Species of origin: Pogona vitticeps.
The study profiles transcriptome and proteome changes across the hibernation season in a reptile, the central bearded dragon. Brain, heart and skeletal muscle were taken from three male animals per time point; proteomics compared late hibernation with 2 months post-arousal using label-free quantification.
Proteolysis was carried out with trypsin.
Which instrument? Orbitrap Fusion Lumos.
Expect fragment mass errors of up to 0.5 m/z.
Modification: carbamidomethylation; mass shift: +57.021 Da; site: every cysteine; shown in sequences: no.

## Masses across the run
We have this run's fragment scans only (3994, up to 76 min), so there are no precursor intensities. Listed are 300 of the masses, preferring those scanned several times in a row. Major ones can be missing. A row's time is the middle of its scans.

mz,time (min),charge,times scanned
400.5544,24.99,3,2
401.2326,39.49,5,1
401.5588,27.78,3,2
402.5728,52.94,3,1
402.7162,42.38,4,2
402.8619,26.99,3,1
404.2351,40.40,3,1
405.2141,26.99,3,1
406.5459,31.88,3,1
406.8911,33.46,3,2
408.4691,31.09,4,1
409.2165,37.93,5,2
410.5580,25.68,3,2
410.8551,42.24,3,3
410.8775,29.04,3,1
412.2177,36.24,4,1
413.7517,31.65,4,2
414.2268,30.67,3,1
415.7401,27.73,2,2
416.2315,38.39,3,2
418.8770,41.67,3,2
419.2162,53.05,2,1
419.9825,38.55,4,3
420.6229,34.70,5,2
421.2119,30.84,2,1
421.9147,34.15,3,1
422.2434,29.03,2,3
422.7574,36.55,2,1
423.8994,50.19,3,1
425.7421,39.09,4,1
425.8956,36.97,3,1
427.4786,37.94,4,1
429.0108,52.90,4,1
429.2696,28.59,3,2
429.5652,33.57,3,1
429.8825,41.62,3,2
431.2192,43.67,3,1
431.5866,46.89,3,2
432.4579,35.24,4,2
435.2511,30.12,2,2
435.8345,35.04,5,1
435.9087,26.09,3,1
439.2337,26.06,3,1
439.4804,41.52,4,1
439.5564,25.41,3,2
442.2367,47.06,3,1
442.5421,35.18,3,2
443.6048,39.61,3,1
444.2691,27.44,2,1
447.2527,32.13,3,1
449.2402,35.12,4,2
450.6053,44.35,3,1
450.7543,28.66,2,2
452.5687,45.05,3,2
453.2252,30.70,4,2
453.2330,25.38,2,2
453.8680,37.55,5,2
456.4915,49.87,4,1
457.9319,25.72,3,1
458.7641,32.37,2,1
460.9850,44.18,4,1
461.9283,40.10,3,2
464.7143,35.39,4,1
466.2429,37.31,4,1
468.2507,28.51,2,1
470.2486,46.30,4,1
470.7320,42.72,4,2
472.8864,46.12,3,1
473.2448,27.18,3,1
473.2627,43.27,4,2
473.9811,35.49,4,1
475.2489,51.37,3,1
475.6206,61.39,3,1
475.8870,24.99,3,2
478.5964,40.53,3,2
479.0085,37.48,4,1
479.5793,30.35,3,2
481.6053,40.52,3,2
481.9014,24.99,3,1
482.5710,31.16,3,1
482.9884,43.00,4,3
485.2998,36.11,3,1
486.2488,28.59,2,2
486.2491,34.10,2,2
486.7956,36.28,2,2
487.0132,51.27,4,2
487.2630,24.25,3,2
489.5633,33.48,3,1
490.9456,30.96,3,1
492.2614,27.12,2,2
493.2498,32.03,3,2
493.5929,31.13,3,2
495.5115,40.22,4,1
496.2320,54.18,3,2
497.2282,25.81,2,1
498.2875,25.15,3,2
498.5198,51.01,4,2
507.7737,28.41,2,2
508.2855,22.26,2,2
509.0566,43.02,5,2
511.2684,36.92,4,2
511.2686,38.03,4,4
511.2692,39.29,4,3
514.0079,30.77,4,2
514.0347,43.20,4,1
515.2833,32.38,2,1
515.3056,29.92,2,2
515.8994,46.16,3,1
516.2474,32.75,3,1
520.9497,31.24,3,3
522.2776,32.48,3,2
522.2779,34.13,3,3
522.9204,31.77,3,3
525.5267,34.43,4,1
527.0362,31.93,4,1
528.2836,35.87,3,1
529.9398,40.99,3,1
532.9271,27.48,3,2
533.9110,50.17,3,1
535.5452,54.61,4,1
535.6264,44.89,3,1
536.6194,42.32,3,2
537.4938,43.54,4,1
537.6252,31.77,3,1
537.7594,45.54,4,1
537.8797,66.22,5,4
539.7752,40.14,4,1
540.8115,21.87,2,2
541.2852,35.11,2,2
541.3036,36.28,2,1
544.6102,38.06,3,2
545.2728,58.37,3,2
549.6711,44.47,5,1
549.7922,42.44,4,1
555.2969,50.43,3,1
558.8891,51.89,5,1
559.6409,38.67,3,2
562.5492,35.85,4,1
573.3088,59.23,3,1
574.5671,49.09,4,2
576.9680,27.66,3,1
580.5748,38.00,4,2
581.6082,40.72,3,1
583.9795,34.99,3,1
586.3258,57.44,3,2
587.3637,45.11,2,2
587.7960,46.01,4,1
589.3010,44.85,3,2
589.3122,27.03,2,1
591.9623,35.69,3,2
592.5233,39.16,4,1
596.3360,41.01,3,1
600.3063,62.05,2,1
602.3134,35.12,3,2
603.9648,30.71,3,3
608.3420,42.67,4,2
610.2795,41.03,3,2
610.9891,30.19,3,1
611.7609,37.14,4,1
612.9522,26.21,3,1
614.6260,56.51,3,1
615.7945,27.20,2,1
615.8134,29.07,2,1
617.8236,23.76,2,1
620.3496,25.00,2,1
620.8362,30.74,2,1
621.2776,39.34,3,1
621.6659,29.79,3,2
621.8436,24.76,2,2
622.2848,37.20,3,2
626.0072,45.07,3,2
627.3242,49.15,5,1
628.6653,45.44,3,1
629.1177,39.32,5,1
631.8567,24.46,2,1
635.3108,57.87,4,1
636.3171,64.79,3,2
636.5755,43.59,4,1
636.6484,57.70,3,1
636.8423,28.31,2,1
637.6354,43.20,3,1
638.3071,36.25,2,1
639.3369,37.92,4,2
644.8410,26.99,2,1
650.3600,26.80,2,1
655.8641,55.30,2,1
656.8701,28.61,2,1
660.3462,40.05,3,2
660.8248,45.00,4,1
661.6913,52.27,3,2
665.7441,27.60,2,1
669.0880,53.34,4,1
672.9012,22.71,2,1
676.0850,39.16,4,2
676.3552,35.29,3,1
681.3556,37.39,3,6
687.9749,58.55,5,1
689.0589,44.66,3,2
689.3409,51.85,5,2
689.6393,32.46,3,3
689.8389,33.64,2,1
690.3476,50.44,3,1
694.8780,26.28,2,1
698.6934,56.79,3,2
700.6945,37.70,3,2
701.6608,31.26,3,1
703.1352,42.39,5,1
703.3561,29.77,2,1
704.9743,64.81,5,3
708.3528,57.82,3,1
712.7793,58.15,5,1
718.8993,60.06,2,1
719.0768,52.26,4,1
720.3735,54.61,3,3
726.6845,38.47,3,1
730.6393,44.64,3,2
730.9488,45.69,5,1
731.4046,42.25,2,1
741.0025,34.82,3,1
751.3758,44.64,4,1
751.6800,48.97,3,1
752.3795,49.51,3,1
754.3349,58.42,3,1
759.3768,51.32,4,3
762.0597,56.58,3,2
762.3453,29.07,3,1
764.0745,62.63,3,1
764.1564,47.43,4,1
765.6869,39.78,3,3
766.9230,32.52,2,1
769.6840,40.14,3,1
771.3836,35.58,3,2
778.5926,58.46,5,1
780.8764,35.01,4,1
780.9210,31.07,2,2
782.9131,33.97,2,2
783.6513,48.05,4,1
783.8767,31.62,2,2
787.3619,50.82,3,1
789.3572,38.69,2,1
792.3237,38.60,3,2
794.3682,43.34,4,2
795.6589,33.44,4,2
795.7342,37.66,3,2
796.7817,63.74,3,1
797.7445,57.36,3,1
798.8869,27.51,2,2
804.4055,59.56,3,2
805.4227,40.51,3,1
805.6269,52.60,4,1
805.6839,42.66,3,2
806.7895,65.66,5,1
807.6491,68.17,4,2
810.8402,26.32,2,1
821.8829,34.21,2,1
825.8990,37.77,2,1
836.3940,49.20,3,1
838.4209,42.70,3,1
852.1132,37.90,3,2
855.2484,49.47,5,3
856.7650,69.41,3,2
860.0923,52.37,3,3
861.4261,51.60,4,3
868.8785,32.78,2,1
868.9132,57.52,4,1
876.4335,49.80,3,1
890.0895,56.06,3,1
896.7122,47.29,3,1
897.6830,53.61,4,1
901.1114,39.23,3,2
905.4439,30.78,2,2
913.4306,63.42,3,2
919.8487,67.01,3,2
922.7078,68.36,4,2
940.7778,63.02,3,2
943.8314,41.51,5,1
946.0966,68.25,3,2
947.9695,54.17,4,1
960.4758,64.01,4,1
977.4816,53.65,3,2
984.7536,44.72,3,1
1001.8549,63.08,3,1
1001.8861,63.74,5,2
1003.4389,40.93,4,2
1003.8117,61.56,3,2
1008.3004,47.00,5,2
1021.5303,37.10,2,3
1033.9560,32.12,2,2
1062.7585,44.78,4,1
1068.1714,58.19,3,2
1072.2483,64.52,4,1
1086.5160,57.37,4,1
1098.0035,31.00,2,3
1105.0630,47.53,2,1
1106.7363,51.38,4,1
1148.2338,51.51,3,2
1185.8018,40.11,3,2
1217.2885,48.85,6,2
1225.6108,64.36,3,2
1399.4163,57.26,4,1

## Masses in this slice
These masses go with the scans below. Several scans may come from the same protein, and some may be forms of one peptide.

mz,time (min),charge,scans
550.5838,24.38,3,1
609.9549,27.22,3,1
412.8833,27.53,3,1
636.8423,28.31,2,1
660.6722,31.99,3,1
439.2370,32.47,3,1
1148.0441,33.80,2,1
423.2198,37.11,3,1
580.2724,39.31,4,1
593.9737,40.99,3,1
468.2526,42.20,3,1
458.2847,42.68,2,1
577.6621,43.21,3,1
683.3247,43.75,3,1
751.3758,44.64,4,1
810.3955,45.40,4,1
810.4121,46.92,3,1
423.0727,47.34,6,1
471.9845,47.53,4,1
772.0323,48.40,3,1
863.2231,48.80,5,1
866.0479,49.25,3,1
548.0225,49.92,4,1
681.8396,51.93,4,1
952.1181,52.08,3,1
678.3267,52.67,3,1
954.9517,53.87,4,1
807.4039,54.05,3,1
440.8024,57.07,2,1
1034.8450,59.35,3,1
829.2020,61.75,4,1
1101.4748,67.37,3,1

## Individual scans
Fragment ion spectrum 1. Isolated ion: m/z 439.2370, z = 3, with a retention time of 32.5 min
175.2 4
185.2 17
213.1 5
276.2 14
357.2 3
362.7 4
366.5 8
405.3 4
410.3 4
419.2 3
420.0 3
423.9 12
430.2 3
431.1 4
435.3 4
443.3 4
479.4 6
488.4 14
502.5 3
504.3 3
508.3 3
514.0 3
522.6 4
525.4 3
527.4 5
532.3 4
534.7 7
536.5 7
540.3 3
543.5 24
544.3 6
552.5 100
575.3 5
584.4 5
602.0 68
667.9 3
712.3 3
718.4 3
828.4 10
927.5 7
Fragment assignments:
| m/z | ion |
|---|---|
| 175.2 | y1 |
| 185.2 | a2 |
| 213.1 | b2 |
| 276.2 | y2 |
| 357.2 | y6-18^2 |
| 366.5 | y6^2 |
| 405.3 | y3 |
| 423.9 | y7^2 |
| 488.4 | y8^2 |
| 504.3 | y4 |
| 543.5 | y9-18^2 |
| 552.5 | y9^2 |
| 575.3 | y5 |
| 602.0 | y10^2 |
| 828.4 | y7-18 |
Proposed peptide: IVQEDRAVETR - 0.99
Protein: Cytoplasmic dynein 1 heavy chain 1 isoform X1 (DYNC1H1, A0ABM5FBK1)

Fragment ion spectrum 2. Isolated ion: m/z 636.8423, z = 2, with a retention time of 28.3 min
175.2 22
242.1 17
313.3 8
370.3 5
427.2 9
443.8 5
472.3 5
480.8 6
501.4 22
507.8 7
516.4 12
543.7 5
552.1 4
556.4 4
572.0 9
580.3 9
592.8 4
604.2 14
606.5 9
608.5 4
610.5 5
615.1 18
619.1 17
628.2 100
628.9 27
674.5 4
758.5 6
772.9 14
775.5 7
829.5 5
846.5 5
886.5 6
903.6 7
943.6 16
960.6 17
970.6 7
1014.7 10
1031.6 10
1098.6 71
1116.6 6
Fragment assignments:
| m/z | ion |
|---|---|
| 175.2 | y1 |
| 242.1 | b3 |
| 313.3 | b4 |
| 370.3 | b5 |
| 427.2 | b6 |
| 480.8 | y10^2 |
| 516.4 | y11^2 |
| 552.1 | y12^2 |
| 580.3 | y13^2 |
| 628.2 | precursor-18^2 |
| 674.5 | y6 |
| 758.5 | y7-17 |
| 775.5 | y7 |
| 829.5 | y8-17 |
| 846.5 | y8 |
| 886.5 | y9-17 |
| 903.6 | y9 |
| 943.6 | y10-17 |
| 960.6 | y10 |
| 970.6 | b12 |
| 1014.7 | y11-17 |
| 1031.6 | y11 |
| 1098.6 | b13 |
Proposed peptide: (+42.01)-AGAAGGATGSARKR - 0.99
Protein: RNA helicase (EIF4A3, A0A6J0TWI2)

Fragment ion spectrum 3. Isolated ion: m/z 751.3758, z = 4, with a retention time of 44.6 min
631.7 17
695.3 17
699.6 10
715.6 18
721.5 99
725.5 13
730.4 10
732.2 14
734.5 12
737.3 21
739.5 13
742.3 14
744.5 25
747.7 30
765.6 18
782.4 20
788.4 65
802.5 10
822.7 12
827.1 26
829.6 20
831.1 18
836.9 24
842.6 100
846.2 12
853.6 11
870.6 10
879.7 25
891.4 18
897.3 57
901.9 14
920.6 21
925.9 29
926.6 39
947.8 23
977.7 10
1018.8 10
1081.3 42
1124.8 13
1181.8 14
Fragment assignments:
| m/z | ion |
|---|---|
| 721.5 | y20^3 |
| 737.3 | b7-18 or b14^2 |
| 765.6 | y14^2 |
| 788.4 | y22^3 |
| 829.6 | y15^2 |
| 842.6 | y23^3 |
| 897.3 | y24^3 |
| 947.8 | y17^2 |
| 1081.3 | y20^2 |
| 1124.8 | y21^2 |
| 1181.8 | y22^2 |
Proposed peptide: AGVSYYNSPGLHVQHMGPSHGITRPSPR - 0.90
Protein: Coiled-coil domain-containing protein 6 (CCDC6, A0A6J0UCT6)

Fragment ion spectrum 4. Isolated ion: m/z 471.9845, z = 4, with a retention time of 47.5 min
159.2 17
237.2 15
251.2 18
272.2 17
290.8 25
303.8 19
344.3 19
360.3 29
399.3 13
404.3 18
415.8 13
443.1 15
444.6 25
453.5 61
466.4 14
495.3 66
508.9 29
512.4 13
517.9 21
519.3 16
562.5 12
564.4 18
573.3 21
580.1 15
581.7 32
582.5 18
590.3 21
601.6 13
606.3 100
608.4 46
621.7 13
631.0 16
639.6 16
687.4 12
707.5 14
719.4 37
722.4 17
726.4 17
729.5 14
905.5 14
Fragment assignments:
| m/z | ion |
|---|---|
| 159.2 | imm. W |
| 251.2 | b2 |
| 303.8 | y5^2 |
| 360.3 | y6^2 |
| 404.3 | y3 |
| 453.5 | y7^2 |
| 495.3 | b4 |
| 508.9 | y8-18^2 |
| 517.9 | y8^2 |
| 519.3 | y4 |
| 590.3 | b5-18 |
| 606.3 | y5 |
| 608.4 | b5 |
| 639.6 | y10^2 |
| 719.4 | y6 |
| 722.4 | b6 |
| 905.5 | y7 |
Proposed peptide: LHEDINEEWISDKTR - 0.99
Protein: NADH-ubiquinone oxidoreductase 75 kDa subunit, mitochondrial (NDUFS1, A0ABM5EMY0)

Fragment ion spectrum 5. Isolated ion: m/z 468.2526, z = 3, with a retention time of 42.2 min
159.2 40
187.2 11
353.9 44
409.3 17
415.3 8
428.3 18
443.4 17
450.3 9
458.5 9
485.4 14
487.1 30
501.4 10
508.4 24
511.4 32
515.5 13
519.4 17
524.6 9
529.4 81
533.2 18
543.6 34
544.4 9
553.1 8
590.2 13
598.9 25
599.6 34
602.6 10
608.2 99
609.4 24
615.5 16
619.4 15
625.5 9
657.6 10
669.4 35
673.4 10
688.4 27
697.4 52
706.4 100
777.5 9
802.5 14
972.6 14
Fragment assignments:
| m/z | ion |
|---|---|
| 353.9 | y6^2 |
| 409.3 | y3 |
| 428.3 | b4 |
| 508.4 | y4 |
| 511.4 | b5-18 |
| 529.4 | b5 |
| 553.1 | y10^2 |
| 609.4 | y5 |
| 688.4 | y6-18 |
| 697.4 | b7 |
| 706.4 | y6 |
| 777.5 | y7 |
Proposed peptide: RAAETPAPTVFSR - 0.99
Protein: Adenosine 5'-monophosphoramidase HINT2 (HINT2, A0ABM5FUY4)

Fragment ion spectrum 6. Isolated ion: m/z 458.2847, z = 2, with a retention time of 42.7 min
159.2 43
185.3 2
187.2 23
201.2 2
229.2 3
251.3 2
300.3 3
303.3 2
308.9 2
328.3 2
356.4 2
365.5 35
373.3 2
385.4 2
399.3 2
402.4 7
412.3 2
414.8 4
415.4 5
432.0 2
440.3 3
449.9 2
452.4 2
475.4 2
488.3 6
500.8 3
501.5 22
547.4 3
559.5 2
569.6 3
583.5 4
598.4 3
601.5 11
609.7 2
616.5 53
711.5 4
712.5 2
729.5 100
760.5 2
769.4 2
Fragment assignments:
| m/z | ion |
|---|---|
| 159.2 | a2 |
| 187.2 | b2 |
| 300.3 | b3 |
| 303.3 | y3 |
| 308.9 | y6^2 |
| 365.5 | y7^2 |
| 598.4 | y6-18 |
| 616.5 | y6 |
| 711.5 | y7-18 |
| 729.5 | y7 |
| 769.4 | b8 |
Proposed peptide: SVIANKVGK - 0.90
Protein: Striated muscle preferentially expressed protein kinase isoform X1 (SPEG, A0A6J0TNS4)

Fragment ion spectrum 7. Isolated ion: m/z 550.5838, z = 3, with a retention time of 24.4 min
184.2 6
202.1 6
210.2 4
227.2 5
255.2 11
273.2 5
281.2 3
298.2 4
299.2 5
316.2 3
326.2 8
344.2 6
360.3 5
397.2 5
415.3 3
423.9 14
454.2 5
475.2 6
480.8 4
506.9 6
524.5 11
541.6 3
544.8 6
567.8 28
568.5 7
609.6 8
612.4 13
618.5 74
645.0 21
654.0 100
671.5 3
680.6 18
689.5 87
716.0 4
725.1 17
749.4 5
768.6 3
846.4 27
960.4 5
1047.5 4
Fragment assignments:
| m/z | ion |
|---|---|
| 184.2 | b3-18 |
| 202.1 | b3 |
| 255.2 | b4-18 |
| 273.2 | b4 |
| 316.2 | a5 |
| 326.2 | b5-18 |
| 344.2 | b5 |
| 360.3 | y3 |
| 397.2 | b6-18 |
| 415.3 | b6 |
| 423.9 | y7^2 |
| 475.2 | y4 |
| 480.8 | y8^2 |
| 524.5 | y9^2 |
| 567.8 | y10^2 |
| 612.4 | y5 |
| 618.5 | y11^2 |
| 645.0 | y12-18^2 |
| 654.0 | y12^2 |
| 680.6 | y13-18^2 |
| 689.5 | y13^2 |
| 725.1 | y14^2 |
| 749.4 | y6 |
| 768.6 | y15^2 |
| 846.4 | y7 |
| 960.4 | y8 |
| 1047.5 | y9 |
Proposed peptide: GGSAAATSSNPHHDNAR - 0.99
Protein: Mitochondrial fission factor (MFF, A0A6J0TIN8)

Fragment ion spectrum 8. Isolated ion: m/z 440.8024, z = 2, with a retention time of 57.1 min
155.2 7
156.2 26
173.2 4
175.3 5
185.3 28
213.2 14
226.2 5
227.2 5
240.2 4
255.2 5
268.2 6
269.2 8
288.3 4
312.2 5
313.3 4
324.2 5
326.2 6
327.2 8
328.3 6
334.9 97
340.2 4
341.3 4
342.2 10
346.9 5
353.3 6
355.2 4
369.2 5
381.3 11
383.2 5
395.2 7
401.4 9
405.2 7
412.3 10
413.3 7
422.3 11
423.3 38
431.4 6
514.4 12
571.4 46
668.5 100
Fragment assignments:
| m/z | ion |
|---|---|
| 175.3 | y1 |
| 185.3 | a2 |
| 213.2 | b2 |
| 288.3 | y2 |
| 334.9 | y6^2 |
| 401.4 | y3 |
| 514.4 | y4 |
| 571.4 | y5 |
| 668.5 | y6 |
Proposed peptide: VLPGLLLR - 0.99
Protein: GTP:AMP phosphotransferase AK3, mitochondrial (AK3, A0ABM5FS64)

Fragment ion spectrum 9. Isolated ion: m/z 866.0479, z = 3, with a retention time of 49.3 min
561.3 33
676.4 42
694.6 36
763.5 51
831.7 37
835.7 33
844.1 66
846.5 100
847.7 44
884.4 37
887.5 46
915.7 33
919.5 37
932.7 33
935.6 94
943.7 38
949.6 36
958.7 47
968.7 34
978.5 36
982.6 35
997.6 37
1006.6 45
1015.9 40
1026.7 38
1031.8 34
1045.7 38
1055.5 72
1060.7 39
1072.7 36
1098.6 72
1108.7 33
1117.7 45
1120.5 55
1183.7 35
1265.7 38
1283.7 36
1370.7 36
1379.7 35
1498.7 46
Fragment assignments:
| m/z | ion |
|---|---|
| 561.3 | y5 |
| 676.4 | y6 |
| 763.5 | y7 |
| 831.7 | b13^2 |
| 935.6 | y9 |
| 1098.6 | y10 |
| 1117.7 | y19^2 |
| 1120.5 | b9 |
| 1283.7 | b10 |
| 1370.7 | b11 |
| 1498.7 | b12 |
Proposed peptide: FSQLEERDDYSQYATSDSAMPR - 0.90
Protein: Regulating synaptic membrane exocytosis protein 2 isoform X41 (RIMS2, A0ABM5GCG5)

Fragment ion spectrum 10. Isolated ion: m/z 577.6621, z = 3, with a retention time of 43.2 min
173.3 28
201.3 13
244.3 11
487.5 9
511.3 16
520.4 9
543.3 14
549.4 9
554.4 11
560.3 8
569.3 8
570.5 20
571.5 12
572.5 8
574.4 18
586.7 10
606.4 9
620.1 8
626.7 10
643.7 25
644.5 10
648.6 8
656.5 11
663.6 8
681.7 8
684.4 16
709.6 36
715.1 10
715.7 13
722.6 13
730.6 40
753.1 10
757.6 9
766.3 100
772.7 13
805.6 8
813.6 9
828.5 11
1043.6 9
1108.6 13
Fragment assignments:
| m/z | ion |
|---|---|
| 201.3 | b2 |
| 511.3 | y14^3 |
| 560.3 | b5 |
| 586.7 | y11^2 |
| 643.7 | b12^2 or y12^2 |
| 709.6 | y13^2 |
| 766.3 | y14^2 |
| 828.5 | y8 |
| 1043.6 | y10 |
Proposed peptide: TVIMDKSKGEPVISVK - 0.90
Protein: Scaffold attachment factor B1-like isoform X1 (LOC110079251, A0A6J0TMR0)

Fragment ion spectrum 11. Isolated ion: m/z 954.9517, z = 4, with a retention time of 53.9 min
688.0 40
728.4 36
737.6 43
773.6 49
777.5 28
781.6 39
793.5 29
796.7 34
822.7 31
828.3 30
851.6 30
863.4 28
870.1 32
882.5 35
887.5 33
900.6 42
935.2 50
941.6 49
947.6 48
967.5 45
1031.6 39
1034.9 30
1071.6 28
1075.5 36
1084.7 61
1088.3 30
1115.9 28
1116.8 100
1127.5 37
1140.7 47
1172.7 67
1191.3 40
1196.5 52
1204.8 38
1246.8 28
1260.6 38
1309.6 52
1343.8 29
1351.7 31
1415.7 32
Fragment assignments:
| m/z | ion |
|---|---|
| 688.0 | b12^2 or y20^3 |
| 737.6 | b13^2 |
| 781.6 | y7 |
| 822.7 | b15^2 |
| 947.6 | b8 |
| 1071.6 | b20-18^2 |
| 1075.5 | b9 |
| 1115.9 | y22^2 |
| 1172.7 | y23^2 |
| 1260.6 | b11 |
| 1309.6 | b25^2 |
| 1415.7 | y14 |
Proposed peptide: GFSEEQLRQGQNVIGLQMGSNKGASQSGM(+15.99)TGYGMPR - 0.50; alternatively GFSEEQLRQGQNVIGLQM(+15.99)GSNKGASQSGMTGYGMPR - 0.35; alternatively GFSEEQLRQGQNVIGLQMGSNKGASQSGMTGYGM(+15.99)PR - 0.05
Protein: Transgelin (TAGLN3, A0A6J0V565)

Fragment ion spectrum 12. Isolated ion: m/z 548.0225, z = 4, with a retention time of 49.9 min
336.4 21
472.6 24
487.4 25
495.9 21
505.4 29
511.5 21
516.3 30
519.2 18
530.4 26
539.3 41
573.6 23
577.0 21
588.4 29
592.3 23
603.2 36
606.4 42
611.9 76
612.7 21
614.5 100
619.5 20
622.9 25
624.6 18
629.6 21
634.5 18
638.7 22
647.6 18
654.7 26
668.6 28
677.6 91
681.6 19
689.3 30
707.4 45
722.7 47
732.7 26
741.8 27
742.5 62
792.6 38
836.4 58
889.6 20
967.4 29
Fragment assignments:
| m/z | ion |
|---|---|
| 495.9 | y9^2 |
| 505.4 | b5 |
| 588.4 | b6-18 |
| 606.4 | b6 |
| 611.9 | y11^2 |
| 614.5 | y6 |
| 668.6 | y12-18^2 |
| 677.6 | y12^2 |
| 689.3 | b7-18 |
| 707.4 | b7 |
| 741.8 | y13^2 |
| 742.5 | y7 |
| 792.6 | y14^2 |
| 836.4 | b8 |
| 889.6 | y8 |
| 967.4 | b9 |
Proposed peptide: RSSSSTTEMMTTFKPALSAR - 0.99
Protein: SLIT-ROBO Rho GTPase-activating protein 3 (SRGAP3, A0A6J0TFF0)

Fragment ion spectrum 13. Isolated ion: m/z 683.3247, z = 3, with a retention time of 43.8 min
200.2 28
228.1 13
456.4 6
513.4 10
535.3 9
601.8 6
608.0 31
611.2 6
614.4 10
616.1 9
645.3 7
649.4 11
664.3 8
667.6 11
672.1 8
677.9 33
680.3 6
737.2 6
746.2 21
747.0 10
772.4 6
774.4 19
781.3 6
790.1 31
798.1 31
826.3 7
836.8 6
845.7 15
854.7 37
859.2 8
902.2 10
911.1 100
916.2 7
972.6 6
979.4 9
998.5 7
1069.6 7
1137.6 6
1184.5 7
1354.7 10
Fragment assignments:
| m/z | ion |
|---|---|
| 200.2 | a2 |
| 228.1 | b2 |
| 456.4 | y8^2 |
| 513.4 | y5 |
| 535.3 | y10^2 |
| 608.0 | y17^3 |
| 614.4 | y6 |
| 645.3 | y18^3 |
| 649.4 | y12^2 |
| 677.9 | y13^2 |
| 746.2 | y14^2 |
| 774.4 | y7 |
| 790.1 | y15^2 |
| 845.7 | y16-18^2 |
| 854.7 | y16^2 |
| 902.2 | y17-18^2 |
| 911.1 | y17^2 |
| 979.4 | b9 |
| 998.5 | y9 |
| 1069.6 | y10 |
| 1137.6 | b11 |
| 1184.5 | y11 |
| 1354.7 | y13 |
Proposed peptide: NILESHGLDASHCTPSGPR - 0.99
Protein: Dihydrolipoamide acetyltransferase component of pyruvate dehydrogenase complex (PDHX, A0A6J0SUB9)

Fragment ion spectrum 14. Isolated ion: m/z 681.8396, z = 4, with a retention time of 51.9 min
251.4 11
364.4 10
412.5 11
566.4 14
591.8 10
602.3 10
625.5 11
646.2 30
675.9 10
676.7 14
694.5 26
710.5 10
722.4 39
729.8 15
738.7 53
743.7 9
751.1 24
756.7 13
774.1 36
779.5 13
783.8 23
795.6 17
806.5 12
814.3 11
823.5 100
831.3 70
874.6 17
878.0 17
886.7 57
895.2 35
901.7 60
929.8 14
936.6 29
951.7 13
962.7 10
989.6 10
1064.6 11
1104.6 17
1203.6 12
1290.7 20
Fragment assignments:
| m/z | ion |
|---|---|
| 251.4 | b2 |
| 364.4 | b3 |
| 412.5 | b7^2 |
| 566.4 | b5 |
| 625.5 | b11^2 |
| 646.2 | y11^2 |
| 694.5 | b6 |
| 738.7 | y13^2 |
| 774.1 | y14^2 |
| 779.5 | b21^3 |
| 806.5 | b7-17 |
| 823.5 | b7 |
| 831.3 | y15^2 |
| 874.6 | y7 |
| 895.2 | y16^2 |
| 936.6 | b8 |
| 951.7 | y17^2 |
| 989.6 | y8 |
| 1064.6 | b9 |
| 1104.6 | y9 |
| 1203.6 | y10 |
| 1290.7 | y11 |
Proposed peptide: IHISDQELQNANASVDDSRLEELK - 0.99
Protein: E1 ubiquitin-activating enzyme (UBA1, A0A6J0U4P9)

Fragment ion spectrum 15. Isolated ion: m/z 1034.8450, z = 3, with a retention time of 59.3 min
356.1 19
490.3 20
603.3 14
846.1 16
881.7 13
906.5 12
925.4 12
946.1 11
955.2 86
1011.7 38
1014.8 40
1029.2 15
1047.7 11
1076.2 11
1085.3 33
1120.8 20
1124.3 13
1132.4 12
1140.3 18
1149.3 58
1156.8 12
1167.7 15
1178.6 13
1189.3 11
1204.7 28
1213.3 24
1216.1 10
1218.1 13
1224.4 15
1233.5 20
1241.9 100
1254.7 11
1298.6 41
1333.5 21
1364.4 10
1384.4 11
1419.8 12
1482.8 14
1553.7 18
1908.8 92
Fragment assignments:
| m/z | ion |
|---|---|
| 356.1 | y3 |
| 490.3 | b5-18 |
| 603.3 | b6-18 |
| 906.5 | y15^2 |
| 925.4 | y8 |
| 946.1 | y16-18^2 |
| 955.2 | y16^2 |
| 1011.7 | y17^2 or b19^2 |
| 1029.2 | precursor-18^3 |
| 1076.2 | y18-18^2 |
| 1085.3 | y18^2 |
| 1120.8 | y19^2 |
| 1140.3 | y20-18^2 |
| 1149.3 | y20^2 |
| 1213.3 | y21^2 |
| 1241.9 | y22^2 |
| 1298.6 | y23^2 |
| 1333.5 | y24^2 |
| 1384.4 | y25^2 |
| 1419.8 | y26^2 |
| 1482.8 | y12 |
| 1908.8 | y16 |
Proposed peptide: TYATALGQGAFLPSELCLQRPETEIHAE - 0.99
Protein: Rho GTPase-activating protein 32 isoform X1 (ARHGAP32, A0ABM5EPP3)

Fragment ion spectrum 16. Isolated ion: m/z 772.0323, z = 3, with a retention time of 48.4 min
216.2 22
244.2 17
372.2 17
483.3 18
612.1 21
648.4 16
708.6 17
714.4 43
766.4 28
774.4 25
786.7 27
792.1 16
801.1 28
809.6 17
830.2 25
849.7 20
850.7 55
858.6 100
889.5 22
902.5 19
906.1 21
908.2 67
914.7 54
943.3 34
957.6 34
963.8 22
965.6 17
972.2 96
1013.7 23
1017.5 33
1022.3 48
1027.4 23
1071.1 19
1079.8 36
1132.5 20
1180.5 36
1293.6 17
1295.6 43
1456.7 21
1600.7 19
Fragment assignments:
| m/z | ion |
|---|---|
| 244.2 | y2 |
| 372.2 | b4 |
| 483.3 | b6-17 |
| 648.4 | y11^2 or y18^3 |
| 766.4 | precursor-18^3 |
| 774.4 | y7 |
| 786.7 | y13^2 |
| 830.2 | y14^2 |
| 858.6 | y15^2 |
| 889.5 | y8 |
| 908.2 | y16^2 |
| 914.7 | b18^2 |
| 943.3 | y17^2 |
| 972.2 | y18^2 |
| 1013.7 | y19-18^2 |
| 1017.5 | y9 |
| 1022.3 | y19^2 |
| 1027.4 | b20-18^2 or b20-17^2 |
| 1079.8 | y20^2 |
| 1132.5 | y10 |
| 1295.6 | y11 |
Proposed peptide: GVNTGAVGSYIYDKDSEAKDQP - 0.99
Protein: Cysteine-rich protein 2 (LOC110089733, A0A6J0V8W7)

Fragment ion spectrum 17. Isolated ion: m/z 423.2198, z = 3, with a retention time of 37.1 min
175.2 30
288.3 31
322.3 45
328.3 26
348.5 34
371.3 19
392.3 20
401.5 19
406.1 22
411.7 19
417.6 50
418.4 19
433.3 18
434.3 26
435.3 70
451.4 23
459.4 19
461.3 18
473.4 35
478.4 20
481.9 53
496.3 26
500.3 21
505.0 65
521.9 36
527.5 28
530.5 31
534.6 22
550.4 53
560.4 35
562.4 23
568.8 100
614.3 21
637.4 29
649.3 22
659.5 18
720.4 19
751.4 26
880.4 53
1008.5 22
Fragment assignments:
| m/z | ion |
|---|---|
| 175.2 | y1 |
| 322.3 | y2 |
| 371.3 | b3-17 |
| 435.3 | y3 |
| 500.3 | b4-17 |
| 505.0 | y8^2 |
| 550.4 | y4 |
| 568.8 | y9^2 |
| 614.3 | b5-17 |
| 637.4 | y5 |
| 751.4 | y6 |
| 880.4 | y7 |
| 1008.5 | y8 |
Proposed peptide: MKKENSDLFR - 0.99
Protein: BTB/POZ domain-containing protein 8 (BTBD8, A0A6J0UQ31)

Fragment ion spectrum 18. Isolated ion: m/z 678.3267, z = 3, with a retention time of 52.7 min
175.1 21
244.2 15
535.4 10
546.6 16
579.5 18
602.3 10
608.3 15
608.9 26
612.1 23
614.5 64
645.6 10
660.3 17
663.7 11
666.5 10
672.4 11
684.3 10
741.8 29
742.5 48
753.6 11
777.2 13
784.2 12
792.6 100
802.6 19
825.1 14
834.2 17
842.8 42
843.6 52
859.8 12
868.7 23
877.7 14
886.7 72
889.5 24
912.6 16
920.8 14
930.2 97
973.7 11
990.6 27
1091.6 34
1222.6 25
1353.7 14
Compared with scan 12, this peptide measures about 156.10 Da lighter. Shared peaks include scan 12's y6, y7, y8, y11^2, y13^2 and y14^2.
Fragment assignments:
| m/z | ion |
|---|---|
| 175.1 | y1 or b2 |
| 244.2 | b3-18 |
| 546.6 | y10^2 |
| 612.1 | y11^2 |
| 614.5 | y6 |
| 672.4 | precursor-18^3 |
| 741.8 | y13^2 |
| 742.5 | y7 |
| 792.6 | y14^2 |
| 842.8 | y15^2 |
| 877.7 | y16-18^2 |
| 886.7 | y16^2 |
| 889.5 | y8 |
| 930.2 | y17^2 or b18^2 |
| 973.7 | y18^2 |
| 990.6 | y9 |
| 1091.6 | y10 |
| 1222.6 | y11 |
| 1353.7 | y12 |
Proposed peptide: SSSSTTEMMTTFKPALSAR - 0.99
Protein: SLIT-ROBO Rho GTPase-activating protein 3 (SRGAP3, A0A6J0TFF0)

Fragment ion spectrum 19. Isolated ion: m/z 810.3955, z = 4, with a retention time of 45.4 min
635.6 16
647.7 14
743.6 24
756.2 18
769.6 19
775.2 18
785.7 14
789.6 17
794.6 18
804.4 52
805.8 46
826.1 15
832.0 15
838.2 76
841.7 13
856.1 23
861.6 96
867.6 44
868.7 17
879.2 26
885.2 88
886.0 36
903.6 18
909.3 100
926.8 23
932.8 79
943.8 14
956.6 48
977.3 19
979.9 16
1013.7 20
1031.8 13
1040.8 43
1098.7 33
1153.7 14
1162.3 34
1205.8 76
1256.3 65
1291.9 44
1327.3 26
Fragment assignments:
| m/z | ion |
|---|---|
| 635.6 | y11^2 |
| 743.6 | y13^2 or b16-18^2 |
| 775.2 | y20^3 |
| 804.4 | y21^3 |
| 861.6 | y23^3 |
| 885.2 | y24^3 |
| 932.8 | y16^2 or y26^3 |
| 979.9 | y28^3 or b29^3 |
| 1013.7 | y29^3 |
| 1040.8 | y18^2 |
| 1162.3 | y20^2 |
| 1205.8 | y21^2 |
| 1256.3 | y22^2 |
| 1291.9 | y23^2 |
| 1327.3 | y24^2 |
Proposed peptide: VTTAAAAAATSQDSEQHLSELREPAQGTNQR - 0.99
Protein: COP9 signalosome complex subunit 7a (COPS7A, A0ABM5FR54)

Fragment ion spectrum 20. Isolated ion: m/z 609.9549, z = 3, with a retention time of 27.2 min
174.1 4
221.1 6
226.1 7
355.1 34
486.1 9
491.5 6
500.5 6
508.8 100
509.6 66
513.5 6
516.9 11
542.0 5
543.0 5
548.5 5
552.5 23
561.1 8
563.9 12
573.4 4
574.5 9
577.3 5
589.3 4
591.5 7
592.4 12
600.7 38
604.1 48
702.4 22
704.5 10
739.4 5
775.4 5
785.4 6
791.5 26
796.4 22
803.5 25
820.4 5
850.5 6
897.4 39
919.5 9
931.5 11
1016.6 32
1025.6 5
Fragment assignments:
| m/z | ion |
|---|---|
| 516.9 | b9^2 |
| 563.9 | y11^2 |
| 573.4 | b5 |
| 604.1 | precursor-18^3 |
| 702.4 | b6 |
| 739.4 | y7 |
| 775.4 | a7 |
| 785.4 | b7-18 |
| 796.4 | y8 |
| 803.5 | b7 |
| 897.4 | y9 |
| 931.5 | b8 |
| 1025.6 | y10 |
Proposed peptide: RLSESETKTGSNCSSGK - 0.99
Protein: E1 ubiquitin-activating enzyme (UBA1, A0A6J0U4P9)

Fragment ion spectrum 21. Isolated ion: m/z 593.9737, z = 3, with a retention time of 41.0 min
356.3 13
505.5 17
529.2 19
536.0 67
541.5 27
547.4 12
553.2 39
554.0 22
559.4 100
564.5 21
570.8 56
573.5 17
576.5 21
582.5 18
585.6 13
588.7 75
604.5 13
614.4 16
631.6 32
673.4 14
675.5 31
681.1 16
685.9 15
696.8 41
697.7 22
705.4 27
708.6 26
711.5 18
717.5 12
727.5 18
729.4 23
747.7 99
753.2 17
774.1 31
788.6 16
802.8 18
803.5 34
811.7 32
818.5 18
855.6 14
Fragment assignments:
| m/z | ion |
|---|---|
| 541.5 | y15^3 |
| 553.2 | b10^2 |
| 604.5 | y6 |
| 631.6 | y12^2 |
| 675.5 | y7 |
| 696.8 | y13^2 |
| 747.7 | y14^2 |
| 803.5 | y8 |
| 811.7 | y15^2 |
Proposed peptide: ASQTMAKCVKAVTEGAK - 0.99
Protein: NADH-ubiquinone oxidoreductase 75 kDa subunit, mitochondrial (NDUFS1, A0ABM5EMY0)

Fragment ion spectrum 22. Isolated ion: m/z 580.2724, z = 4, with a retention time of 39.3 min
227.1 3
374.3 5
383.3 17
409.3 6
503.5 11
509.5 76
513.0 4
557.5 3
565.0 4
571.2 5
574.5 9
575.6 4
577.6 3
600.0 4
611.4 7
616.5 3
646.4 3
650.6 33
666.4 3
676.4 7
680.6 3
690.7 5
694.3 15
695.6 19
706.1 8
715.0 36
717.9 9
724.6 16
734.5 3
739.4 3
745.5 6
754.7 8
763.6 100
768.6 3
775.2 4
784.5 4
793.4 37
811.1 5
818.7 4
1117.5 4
Fragment assignments:
| m/z | ion |
|---|---|
| 409.3 | y3 |
| 503.5 | y14-18^3 |
| 509.5 | y14^3 |
| 600.0 | y11^2 |
| 611.4 | y5 |
| 650.6 | y12^2 |
| 676.4 | b6-18 |
| 694.3 | b6 |
| 695.6 | y19^3 |
| 715.0 | y13^2 |
| 724.6 | y20^3 |
| 739.4 | y7 |
| 763.6 | y14^2 |
| 793.4 | b7 |
Proposed peptide: FSSRESVPETSRSEGASDFSR - 0.99
Protein: Solute carrier family 12 member 6 isoform X1 (SLC12A6, A0ABM5EIT3)

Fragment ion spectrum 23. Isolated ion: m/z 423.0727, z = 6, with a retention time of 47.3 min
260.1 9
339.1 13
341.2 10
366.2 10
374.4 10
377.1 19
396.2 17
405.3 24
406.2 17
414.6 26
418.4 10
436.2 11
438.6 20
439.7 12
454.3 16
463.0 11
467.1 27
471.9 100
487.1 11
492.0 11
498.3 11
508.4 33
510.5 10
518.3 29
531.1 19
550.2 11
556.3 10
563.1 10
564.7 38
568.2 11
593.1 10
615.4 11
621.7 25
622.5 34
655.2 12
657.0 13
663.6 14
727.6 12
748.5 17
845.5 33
Fragment assignments:
| m/z | ion |
|---|---|
| 454.3 | b5-18 |
| 492.0 | y8^2 |
| 622.5 | y16^3 |
| 663.6 | y11^2 |
| 727.6 | y12^2 |
| 748.5 | y6 |
| 845.5 | y7 or y14^2 |
Proposed peptide: TTPTAVVSSVHKTELHPGKLQFR - 0.98
Protein: Dihydrolipoamide acetyltransferase component of pyruvate dehydrogenase complex (PDHX, A0A6J0SUB9)

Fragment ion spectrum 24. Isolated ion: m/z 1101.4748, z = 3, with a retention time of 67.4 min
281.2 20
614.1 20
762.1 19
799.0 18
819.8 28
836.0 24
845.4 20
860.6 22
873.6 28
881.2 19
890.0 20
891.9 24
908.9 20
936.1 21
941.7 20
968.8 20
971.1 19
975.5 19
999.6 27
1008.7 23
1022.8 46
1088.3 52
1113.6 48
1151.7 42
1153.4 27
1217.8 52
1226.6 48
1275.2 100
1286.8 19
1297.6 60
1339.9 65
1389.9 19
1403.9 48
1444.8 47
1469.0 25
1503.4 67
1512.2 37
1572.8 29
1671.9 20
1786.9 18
Fragment assignments:
| m/z | ion |
|---|---|
| 281.2 | y2 |
| 614.1 | b11^2 |
| 936.1 | b24^3 |
| 999.6 | b9 |
| 1022.8 | b18^2 |
| 1088.3 | b19^2 |
| 1113.6 | b10 |
| 1226.6 | b11 |
| 1297.6 | b12 |
| 1403.9 | b24^2 |
| 1444.8 | b13 |
| 1572.8 | b14 |
| 1671.9 | b15 |
| 1786.9 | b16 |
Proposed peptide: KYGGITSYENIAFQVDKEMEEDEEESMM - 0.90
Protein: Transporter (SLC6A7, A0A6J0UW76)

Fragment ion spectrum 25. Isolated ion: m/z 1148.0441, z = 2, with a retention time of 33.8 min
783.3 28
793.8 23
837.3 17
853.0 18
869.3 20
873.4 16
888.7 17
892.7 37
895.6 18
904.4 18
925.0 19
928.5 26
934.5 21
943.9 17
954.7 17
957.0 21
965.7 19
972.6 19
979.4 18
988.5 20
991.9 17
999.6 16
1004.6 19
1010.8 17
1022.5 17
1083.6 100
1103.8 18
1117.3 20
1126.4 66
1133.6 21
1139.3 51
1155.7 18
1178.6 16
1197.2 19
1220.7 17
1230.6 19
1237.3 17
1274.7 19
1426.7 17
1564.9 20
Fragment assignments:
| m/z | ion |
|---|---|
| 928.5 | y10 |
| 1139.3 | precursor-18^2 |
| 1274.7 | y14 |
Proposed peptide: SRTGSESSQTGSTTPSVGTGPTGR - 0.60; alternatively anything else - 0.40
Protein: Eukaryotic translation initiation factor 4B (EIF4B, A0A6J0SHE3), if the peptide is right

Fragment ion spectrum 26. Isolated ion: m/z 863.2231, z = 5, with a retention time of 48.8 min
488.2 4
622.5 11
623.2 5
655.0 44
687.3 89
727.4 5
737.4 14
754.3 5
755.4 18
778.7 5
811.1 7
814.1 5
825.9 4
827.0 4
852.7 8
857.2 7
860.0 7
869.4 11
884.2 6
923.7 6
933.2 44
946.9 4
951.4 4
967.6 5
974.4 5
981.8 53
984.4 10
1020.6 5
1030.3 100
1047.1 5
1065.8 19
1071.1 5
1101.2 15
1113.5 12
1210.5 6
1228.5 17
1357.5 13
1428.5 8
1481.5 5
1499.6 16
Fragment assignments:
| m/z | ion |
|---|---|
| 488.2 | b5 |
| 727.4 | a8 |
| 737.4 | b8-18 |
| 755.4 | b8 |
| 852.7 | b9 or y23-18^3 |
| 933.2 | y16^2 |
| 981.8 | y17^2 |
| 1020.6 | a11 |
| 1030.3 | y18^2 |
| 1065.8 | y19^2 |
| 1101.2 | y20^2 |
Proposed peptide: AVSETPAVPPVSEDEDDEDEAAPPPVIAPRPEHTKSIYTR - 0.90
Protein: non-specific serine/threonine protein kinase (PAK1, A0A6J0V356)

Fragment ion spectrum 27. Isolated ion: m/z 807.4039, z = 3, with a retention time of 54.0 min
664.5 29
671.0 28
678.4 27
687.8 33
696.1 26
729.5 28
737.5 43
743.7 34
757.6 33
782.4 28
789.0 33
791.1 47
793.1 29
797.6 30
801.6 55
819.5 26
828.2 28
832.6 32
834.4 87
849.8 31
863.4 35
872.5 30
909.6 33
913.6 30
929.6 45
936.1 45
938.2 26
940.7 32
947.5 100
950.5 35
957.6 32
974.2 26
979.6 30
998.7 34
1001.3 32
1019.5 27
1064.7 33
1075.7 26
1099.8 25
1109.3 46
Fragment assignments:
| m/z | ion |
|---|---|
| 664.5 | y13-18^2 or y6 |
| 678.4 | b6 |
| 687.8 | b12^2 |
| 737.5 | y14^2 or b13^2 |
| 801.6 | precursor-18^3 |
| 834.4 | y8 |
| 936.1 | y17^2 |
| 947.5 | y9 or b8 |
| 1075.7 | b9 |
Proposed peptide: GFSEEQLRQGQNVIGLQMGSNK - 0.90
Protein: Transgelin (TAGLN3, A0A6J0V565)

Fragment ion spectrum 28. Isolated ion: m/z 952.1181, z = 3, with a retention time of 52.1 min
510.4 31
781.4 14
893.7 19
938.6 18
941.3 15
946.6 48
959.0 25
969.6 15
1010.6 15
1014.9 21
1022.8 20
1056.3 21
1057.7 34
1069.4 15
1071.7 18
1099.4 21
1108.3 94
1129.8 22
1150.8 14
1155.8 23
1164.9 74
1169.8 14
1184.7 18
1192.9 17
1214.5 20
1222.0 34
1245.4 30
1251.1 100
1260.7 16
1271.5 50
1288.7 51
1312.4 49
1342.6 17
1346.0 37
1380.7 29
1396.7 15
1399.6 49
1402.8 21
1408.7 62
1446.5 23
Fragment assignments:
| m/z | ion |
|---|---|
| 510.4 | y15^3 or b5-17 |
| 781.4 | y7 |
| 893.7 | y18^2 |
| 938.6 | b9 |
| 959.0 | y19^2 |
| 969.6 | y9 |
| 1022.8 | y20^2 |
| 1056.3 | y10 |
| 1069.4 | b10 |
| 1108.3 | y22^2 |
| 1164.9 | y23^2 |
| 1184.7 | y11 |
| 1214.5 | y24^2 |
| 1271.5 | y12 |
| 1342.6 | y13 |
| 1399.6 | y14 |
Proposed peptide: QGQNVIGLQMGSNKGASQSGMTGYGMPR - 0.90
Protein: Transgelin (TAGLN3, A0A6J0V565)

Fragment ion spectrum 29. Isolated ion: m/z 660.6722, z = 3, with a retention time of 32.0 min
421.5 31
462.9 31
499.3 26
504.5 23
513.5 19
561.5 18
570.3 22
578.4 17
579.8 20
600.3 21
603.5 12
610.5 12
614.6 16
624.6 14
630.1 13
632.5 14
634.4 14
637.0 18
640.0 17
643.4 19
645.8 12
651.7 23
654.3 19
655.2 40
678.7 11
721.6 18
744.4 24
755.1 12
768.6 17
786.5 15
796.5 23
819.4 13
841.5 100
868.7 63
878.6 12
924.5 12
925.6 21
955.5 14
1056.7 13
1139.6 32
Fragment assignments:
| m/z | ion |
|---|---|
| 421.5 | y9^2 |
| 462.9 | b9^2 |
| 499.3 | y5 |
| 504.5 | b10-18^2 |
| 513.5 | b10^2 |
| 561.5 | b11-18^2 |
| 570.3 | b11^2 |
| 600.3 | y6 |
| 744.4 | y8 |
| 796.5 | b8 |
| 841.5 | y9 |
| 878.6 | y18^2 |
| 924.5 | b9 |
| 955.5 | y10 |
| 1056.7 | y11 |
| 1139.6 | b11 |
Proposed peptide: SHARTGSVQTNPSGTPVAGR - 0.90
Protein: Regulating synaptic membrane exocytosis protein 2 isoform X41 (RIMS2, A0ABM5GCG5)

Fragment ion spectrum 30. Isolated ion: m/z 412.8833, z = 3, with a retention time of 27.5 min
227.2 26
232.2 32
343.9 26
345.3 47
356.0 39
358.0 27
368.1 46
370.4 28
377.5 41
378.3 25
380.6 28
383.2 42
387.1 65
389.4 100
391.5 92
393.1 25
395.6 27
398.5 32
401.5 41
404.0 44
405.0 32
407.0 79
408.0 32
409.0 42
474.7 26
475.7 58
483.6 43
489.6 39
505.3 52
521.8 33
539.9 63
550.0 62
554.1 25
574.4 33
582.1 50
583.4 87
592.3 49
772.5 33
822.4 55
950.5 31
Fragment assignments:
| m/z | ion |
|---|---|
| 232.2 | y2 |
| 345.3 | y3 |
| 358.0 | b7-18^2 |
| 389.4 | y10^3 |
| 407.0 | precursor-18^3 |
| 475.7 | y8^2 |
| 505.3 | y4 |
| 539.9 | y9^2 |
| 583.4 | y10^2 |
| 592.3 | y5 |
| 822.4 | y7 |
| 950.5 | y8 |
Proposed peptide: ASKKTESCLGR - 0.99
Protein: Phosphatidylinositide phosphatase SAC2 isoform X1 (INPP5F, A0ABM5G1P3)

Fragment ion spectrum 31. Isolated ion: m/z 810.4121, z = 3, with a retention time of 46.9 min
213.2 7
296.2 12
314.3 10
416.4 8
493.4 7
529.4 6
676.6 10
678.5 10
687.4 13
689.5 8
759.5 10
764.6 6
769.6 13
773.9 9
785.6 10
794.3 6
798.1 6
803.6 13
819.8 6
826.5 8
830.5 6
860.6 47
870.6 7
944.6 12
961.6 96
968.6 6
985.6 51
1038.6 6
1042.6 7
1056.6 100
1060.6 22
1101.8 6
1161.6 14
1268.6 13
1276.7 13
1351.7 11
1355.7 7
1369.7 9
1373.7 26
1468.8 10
Fragment assignments:
| m/z | ion |
|---|---|
| 416.4 | y3 |
| 529.4 | y4 |
| 676.6 | b13-18^2 |
| 678.5 | y12-18^2 |
| 687.4 | y12^2 |
| 689.5 | y5 |
| 769.6 | b7 |
| 785.6 | b15^2 |
| 803.6 | y6 |
| 860.6 | y7 |
| 870.6 | b8 |
| 944.6 | y8-17 |
| 961.6 | y8 |
| 968.6 | b9-17 |
| 985.6 | b9 |
| 1038.6 | b10-18 |
| 1042.6 | y9-18 |
| 1056.6 | b10 |
| 1060.6 | y9 |
| 1161.6 | y10 |
| 1268.6 | b12 |
| 1276.7 | y11 |
| 1351.7 | b13-18 |
| 1355.7 | y12-18 |
| 1369.7 | b13 |
| 1373.7 | y12 |
| 1468.8 | b14 |
Proposed peptide: LIQRGSNTDAPDTVTGNCLLQR - 0.99
Protein: Rabankyrin-5 (ANKFY1, A0A6J0V6E0)

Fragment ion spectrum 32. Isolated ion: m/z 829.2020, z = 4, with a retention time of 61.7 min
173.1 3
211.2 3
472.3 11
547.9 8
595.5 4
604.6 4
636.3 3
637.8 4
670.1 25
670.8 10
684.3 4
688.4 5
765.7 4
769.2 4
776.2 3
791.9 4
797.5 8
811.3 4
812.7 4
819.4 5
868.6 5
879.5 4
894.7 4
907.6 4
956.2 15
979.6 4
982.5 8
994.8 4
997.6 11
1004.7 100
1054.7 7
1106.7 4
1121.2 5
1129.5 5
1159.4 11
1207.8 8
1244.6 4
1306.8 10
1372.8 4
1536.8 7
Fragment assignments:
| m/z | ion |
|---|---|
| 173.1 | a2 |
| 472.3 | y4 |
| 547.9 | b10^2 |
| 637.8 | y16^3 |
| 670.1 | y17^3 |
| 684.3 | b6 |
| 688.4 | y6 |
| 797.5 | b7 |
| 819.4 | y7 |
| 868.6 | b8 |
| 907.6 | y15^2 |
| 956.2 | y16^2 |
| 979.6 | b9-18 |
| 982.5 | y8 |
| 997.6 | b9 |
| 1004.7 | y17^2 |
| 1129.5 | y9 |
| 1159.4 | y20^2 |
| 1207.8 | b11 |
| 1244.6 | y10 |
| 1306.8 | b12 |
| 1372.8 | y11 |
Proposed peptide: TVNQKLLAEPLVPPQLTVKDFYMTDPISR - 0.99
Protein: NADH-ubiquinone oxidoreductase 75 kDa subunit, mitochondrial (NDUFS1, A0ABM5EMY0)

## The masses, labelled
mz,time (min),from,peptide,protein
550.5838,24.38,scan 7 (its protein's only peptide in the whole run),GGSAAATSSNPHHDNAR,MFF (rests on one peptide)
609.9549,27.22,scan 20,RLSESETKTGSNCSSGK,UBA1
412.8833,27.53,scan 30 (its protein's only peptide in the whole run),ASKKTESCLGR,INPP5F (rests on one peptide)
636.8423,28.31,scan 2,(+42.01)-AGAAGGATGSARKR,EIF4A3
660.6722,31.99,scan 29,SHARTGSVQTNPSGTPVAGR,RIMS2
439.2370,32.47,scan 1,IVQEDRAVETR,DYNC1H1
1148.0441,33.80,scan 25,SRTGSESSQTGSTTPSVGTGPTGR (uncertain),"EIF4B, if the peptide is right"
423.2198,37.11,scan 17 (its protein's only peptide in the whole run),MKKENSDLFR,BTBD8 (rests on one peptide)
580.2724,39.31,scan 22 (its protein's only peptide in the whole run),FSSRESVPETSRSEGASDFSR,SLC12A6 (rests on one peptide)
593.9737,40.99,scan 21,ASQTMAKCVKAVTEGAK,NDUFS1
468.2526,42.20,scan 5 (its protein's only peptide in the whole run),RAAETPAPTVFSR,HINT2 (rests on one peptide)
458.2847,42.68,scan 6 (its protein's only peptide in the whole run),SVIANKVGK,SPEG (rests on one peptide)
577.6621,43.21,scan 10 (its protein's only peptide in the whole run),TVIMDKSKGEPVISVK,Scaffold attachment factor B1-like isoform X1 (A0A6J0TMR0) (rests on one peptide)
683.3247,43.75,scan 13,NILESHGLDASHCTPSGPR,PDHX
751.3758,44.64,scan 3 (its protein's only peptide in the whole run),AGVSYYNSPGLHVQHMGPSHGITRPSPR,CCDC6 (rests on one peptide)
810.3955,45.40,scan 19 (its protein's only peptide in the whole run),VTTAAAAAATSQDSEQHLSELREPAQGTNQR,COPS7A (rests on one peptide)
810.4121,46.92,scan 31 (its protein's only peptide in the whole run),LIQRGSNTDAPDTVTGNCLLQR,ANKFY1 (rests on one peptide)
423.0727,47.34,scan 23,TTPTAVVSSVHKTELHPGKLQFR,PDHX
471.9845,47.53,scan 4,LHEDINEEWISDKTR,NDUFS1
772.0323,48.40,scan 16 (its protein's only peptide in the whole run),GVNTGAVGSYIYDKDSEAKDQP,Cysteine-rich protein 2 (A0A6J0V8W7) (rests on one peptide)
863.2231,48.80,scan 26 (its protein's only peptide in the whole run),AVSETPAVPPVSEDEDDEDEAAPPPVIAPRPEHTKSIYTR,PAK1 (rests on one peptide)
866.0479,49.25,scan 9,FSQLEERDDYSQYATSDSAMPR,RIMS2
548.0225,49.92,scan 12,RSSSSTTEMMTTFKPALSAR,SRGAP3
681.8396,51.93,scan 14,IHISDQELQNANASVDDSRLEELK,UBA1
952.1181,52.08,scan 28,QGQNVIGLQMGSNKGASQSGMTGYGMPR,TAGLN3
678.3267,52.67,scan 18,SSSSTTEMMTTFKPALSAR,SRGAP3
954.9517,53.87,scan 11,GFSEEQLRQGQNVIGLQMGSNKGASQSGM(+15.99)TGYGMPR (site uncertain),TAGLN3
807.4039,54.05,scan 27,GFSEEQLRQGQNVIGLQMGSNK,TAGLN3
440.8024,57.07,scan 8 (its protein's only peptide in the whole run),VLPGLLLR,AK3 (rests on one peptide)
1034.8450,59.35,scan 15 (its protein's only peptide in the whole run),TYATALGQGAFLPSELCLQRPETEIHAE,ARHGAP32 (rests on one peptide)
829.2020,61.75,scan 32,TVNQKLLAEPLVPPQLTVKDFYMTDPISR,NDUFS1
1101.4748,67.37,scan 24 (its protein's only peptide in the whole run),KYGGITSYENIAFQVDKEMEEDEEESMM,SLC6A7 (rests on one peptide)

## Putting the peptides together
- Scans 4, 21 and 32: 3 peptides of NADH-ubiquinone oxidoreductase 75 kDa subunit, mitochondrial (NDUFS1, A0ABM5EMY0). These scans cover residues 278-292 and 675-720 of its 728 residues.
- Scans 9 and 29: 2 peptides of Regulating synaptic membrane exocytosis protein 2 isoform X41 (RIMS2, A0ABM5GCG5). These scans cover residues 274-295 and 1307-1326 of its 1838 residues.
- Scans 11, 27 and 28: 3 peptides of Transgelin (TAGLN3, A0A6J0V565). These scans cover residues 161-196 of its 199 residues.
- Scans 12 and 18: 2 peptides of SLIT-ROBO Rho GTPase-activating protein 3 (SRGAP3, A0A6J0TFF0). These scans cover residues 1029-1048 of its 1101 residues.
- Scans 13 and 23: 2 peptides of Dihydrolipoamide acetyltransferase component of pyruvate dehydrogenase complex (PDHX, A0A6J0SUB9). These scans cover residues 155-177 and 184-202 of its 498 residues.
- Scans 14 and 20: 2 peptides of E1 ubiquitin-activating enzyme (UBA1, A0A6J0U4P9). These scans cover residues 11-27 and 808-831 of its 1059 residues.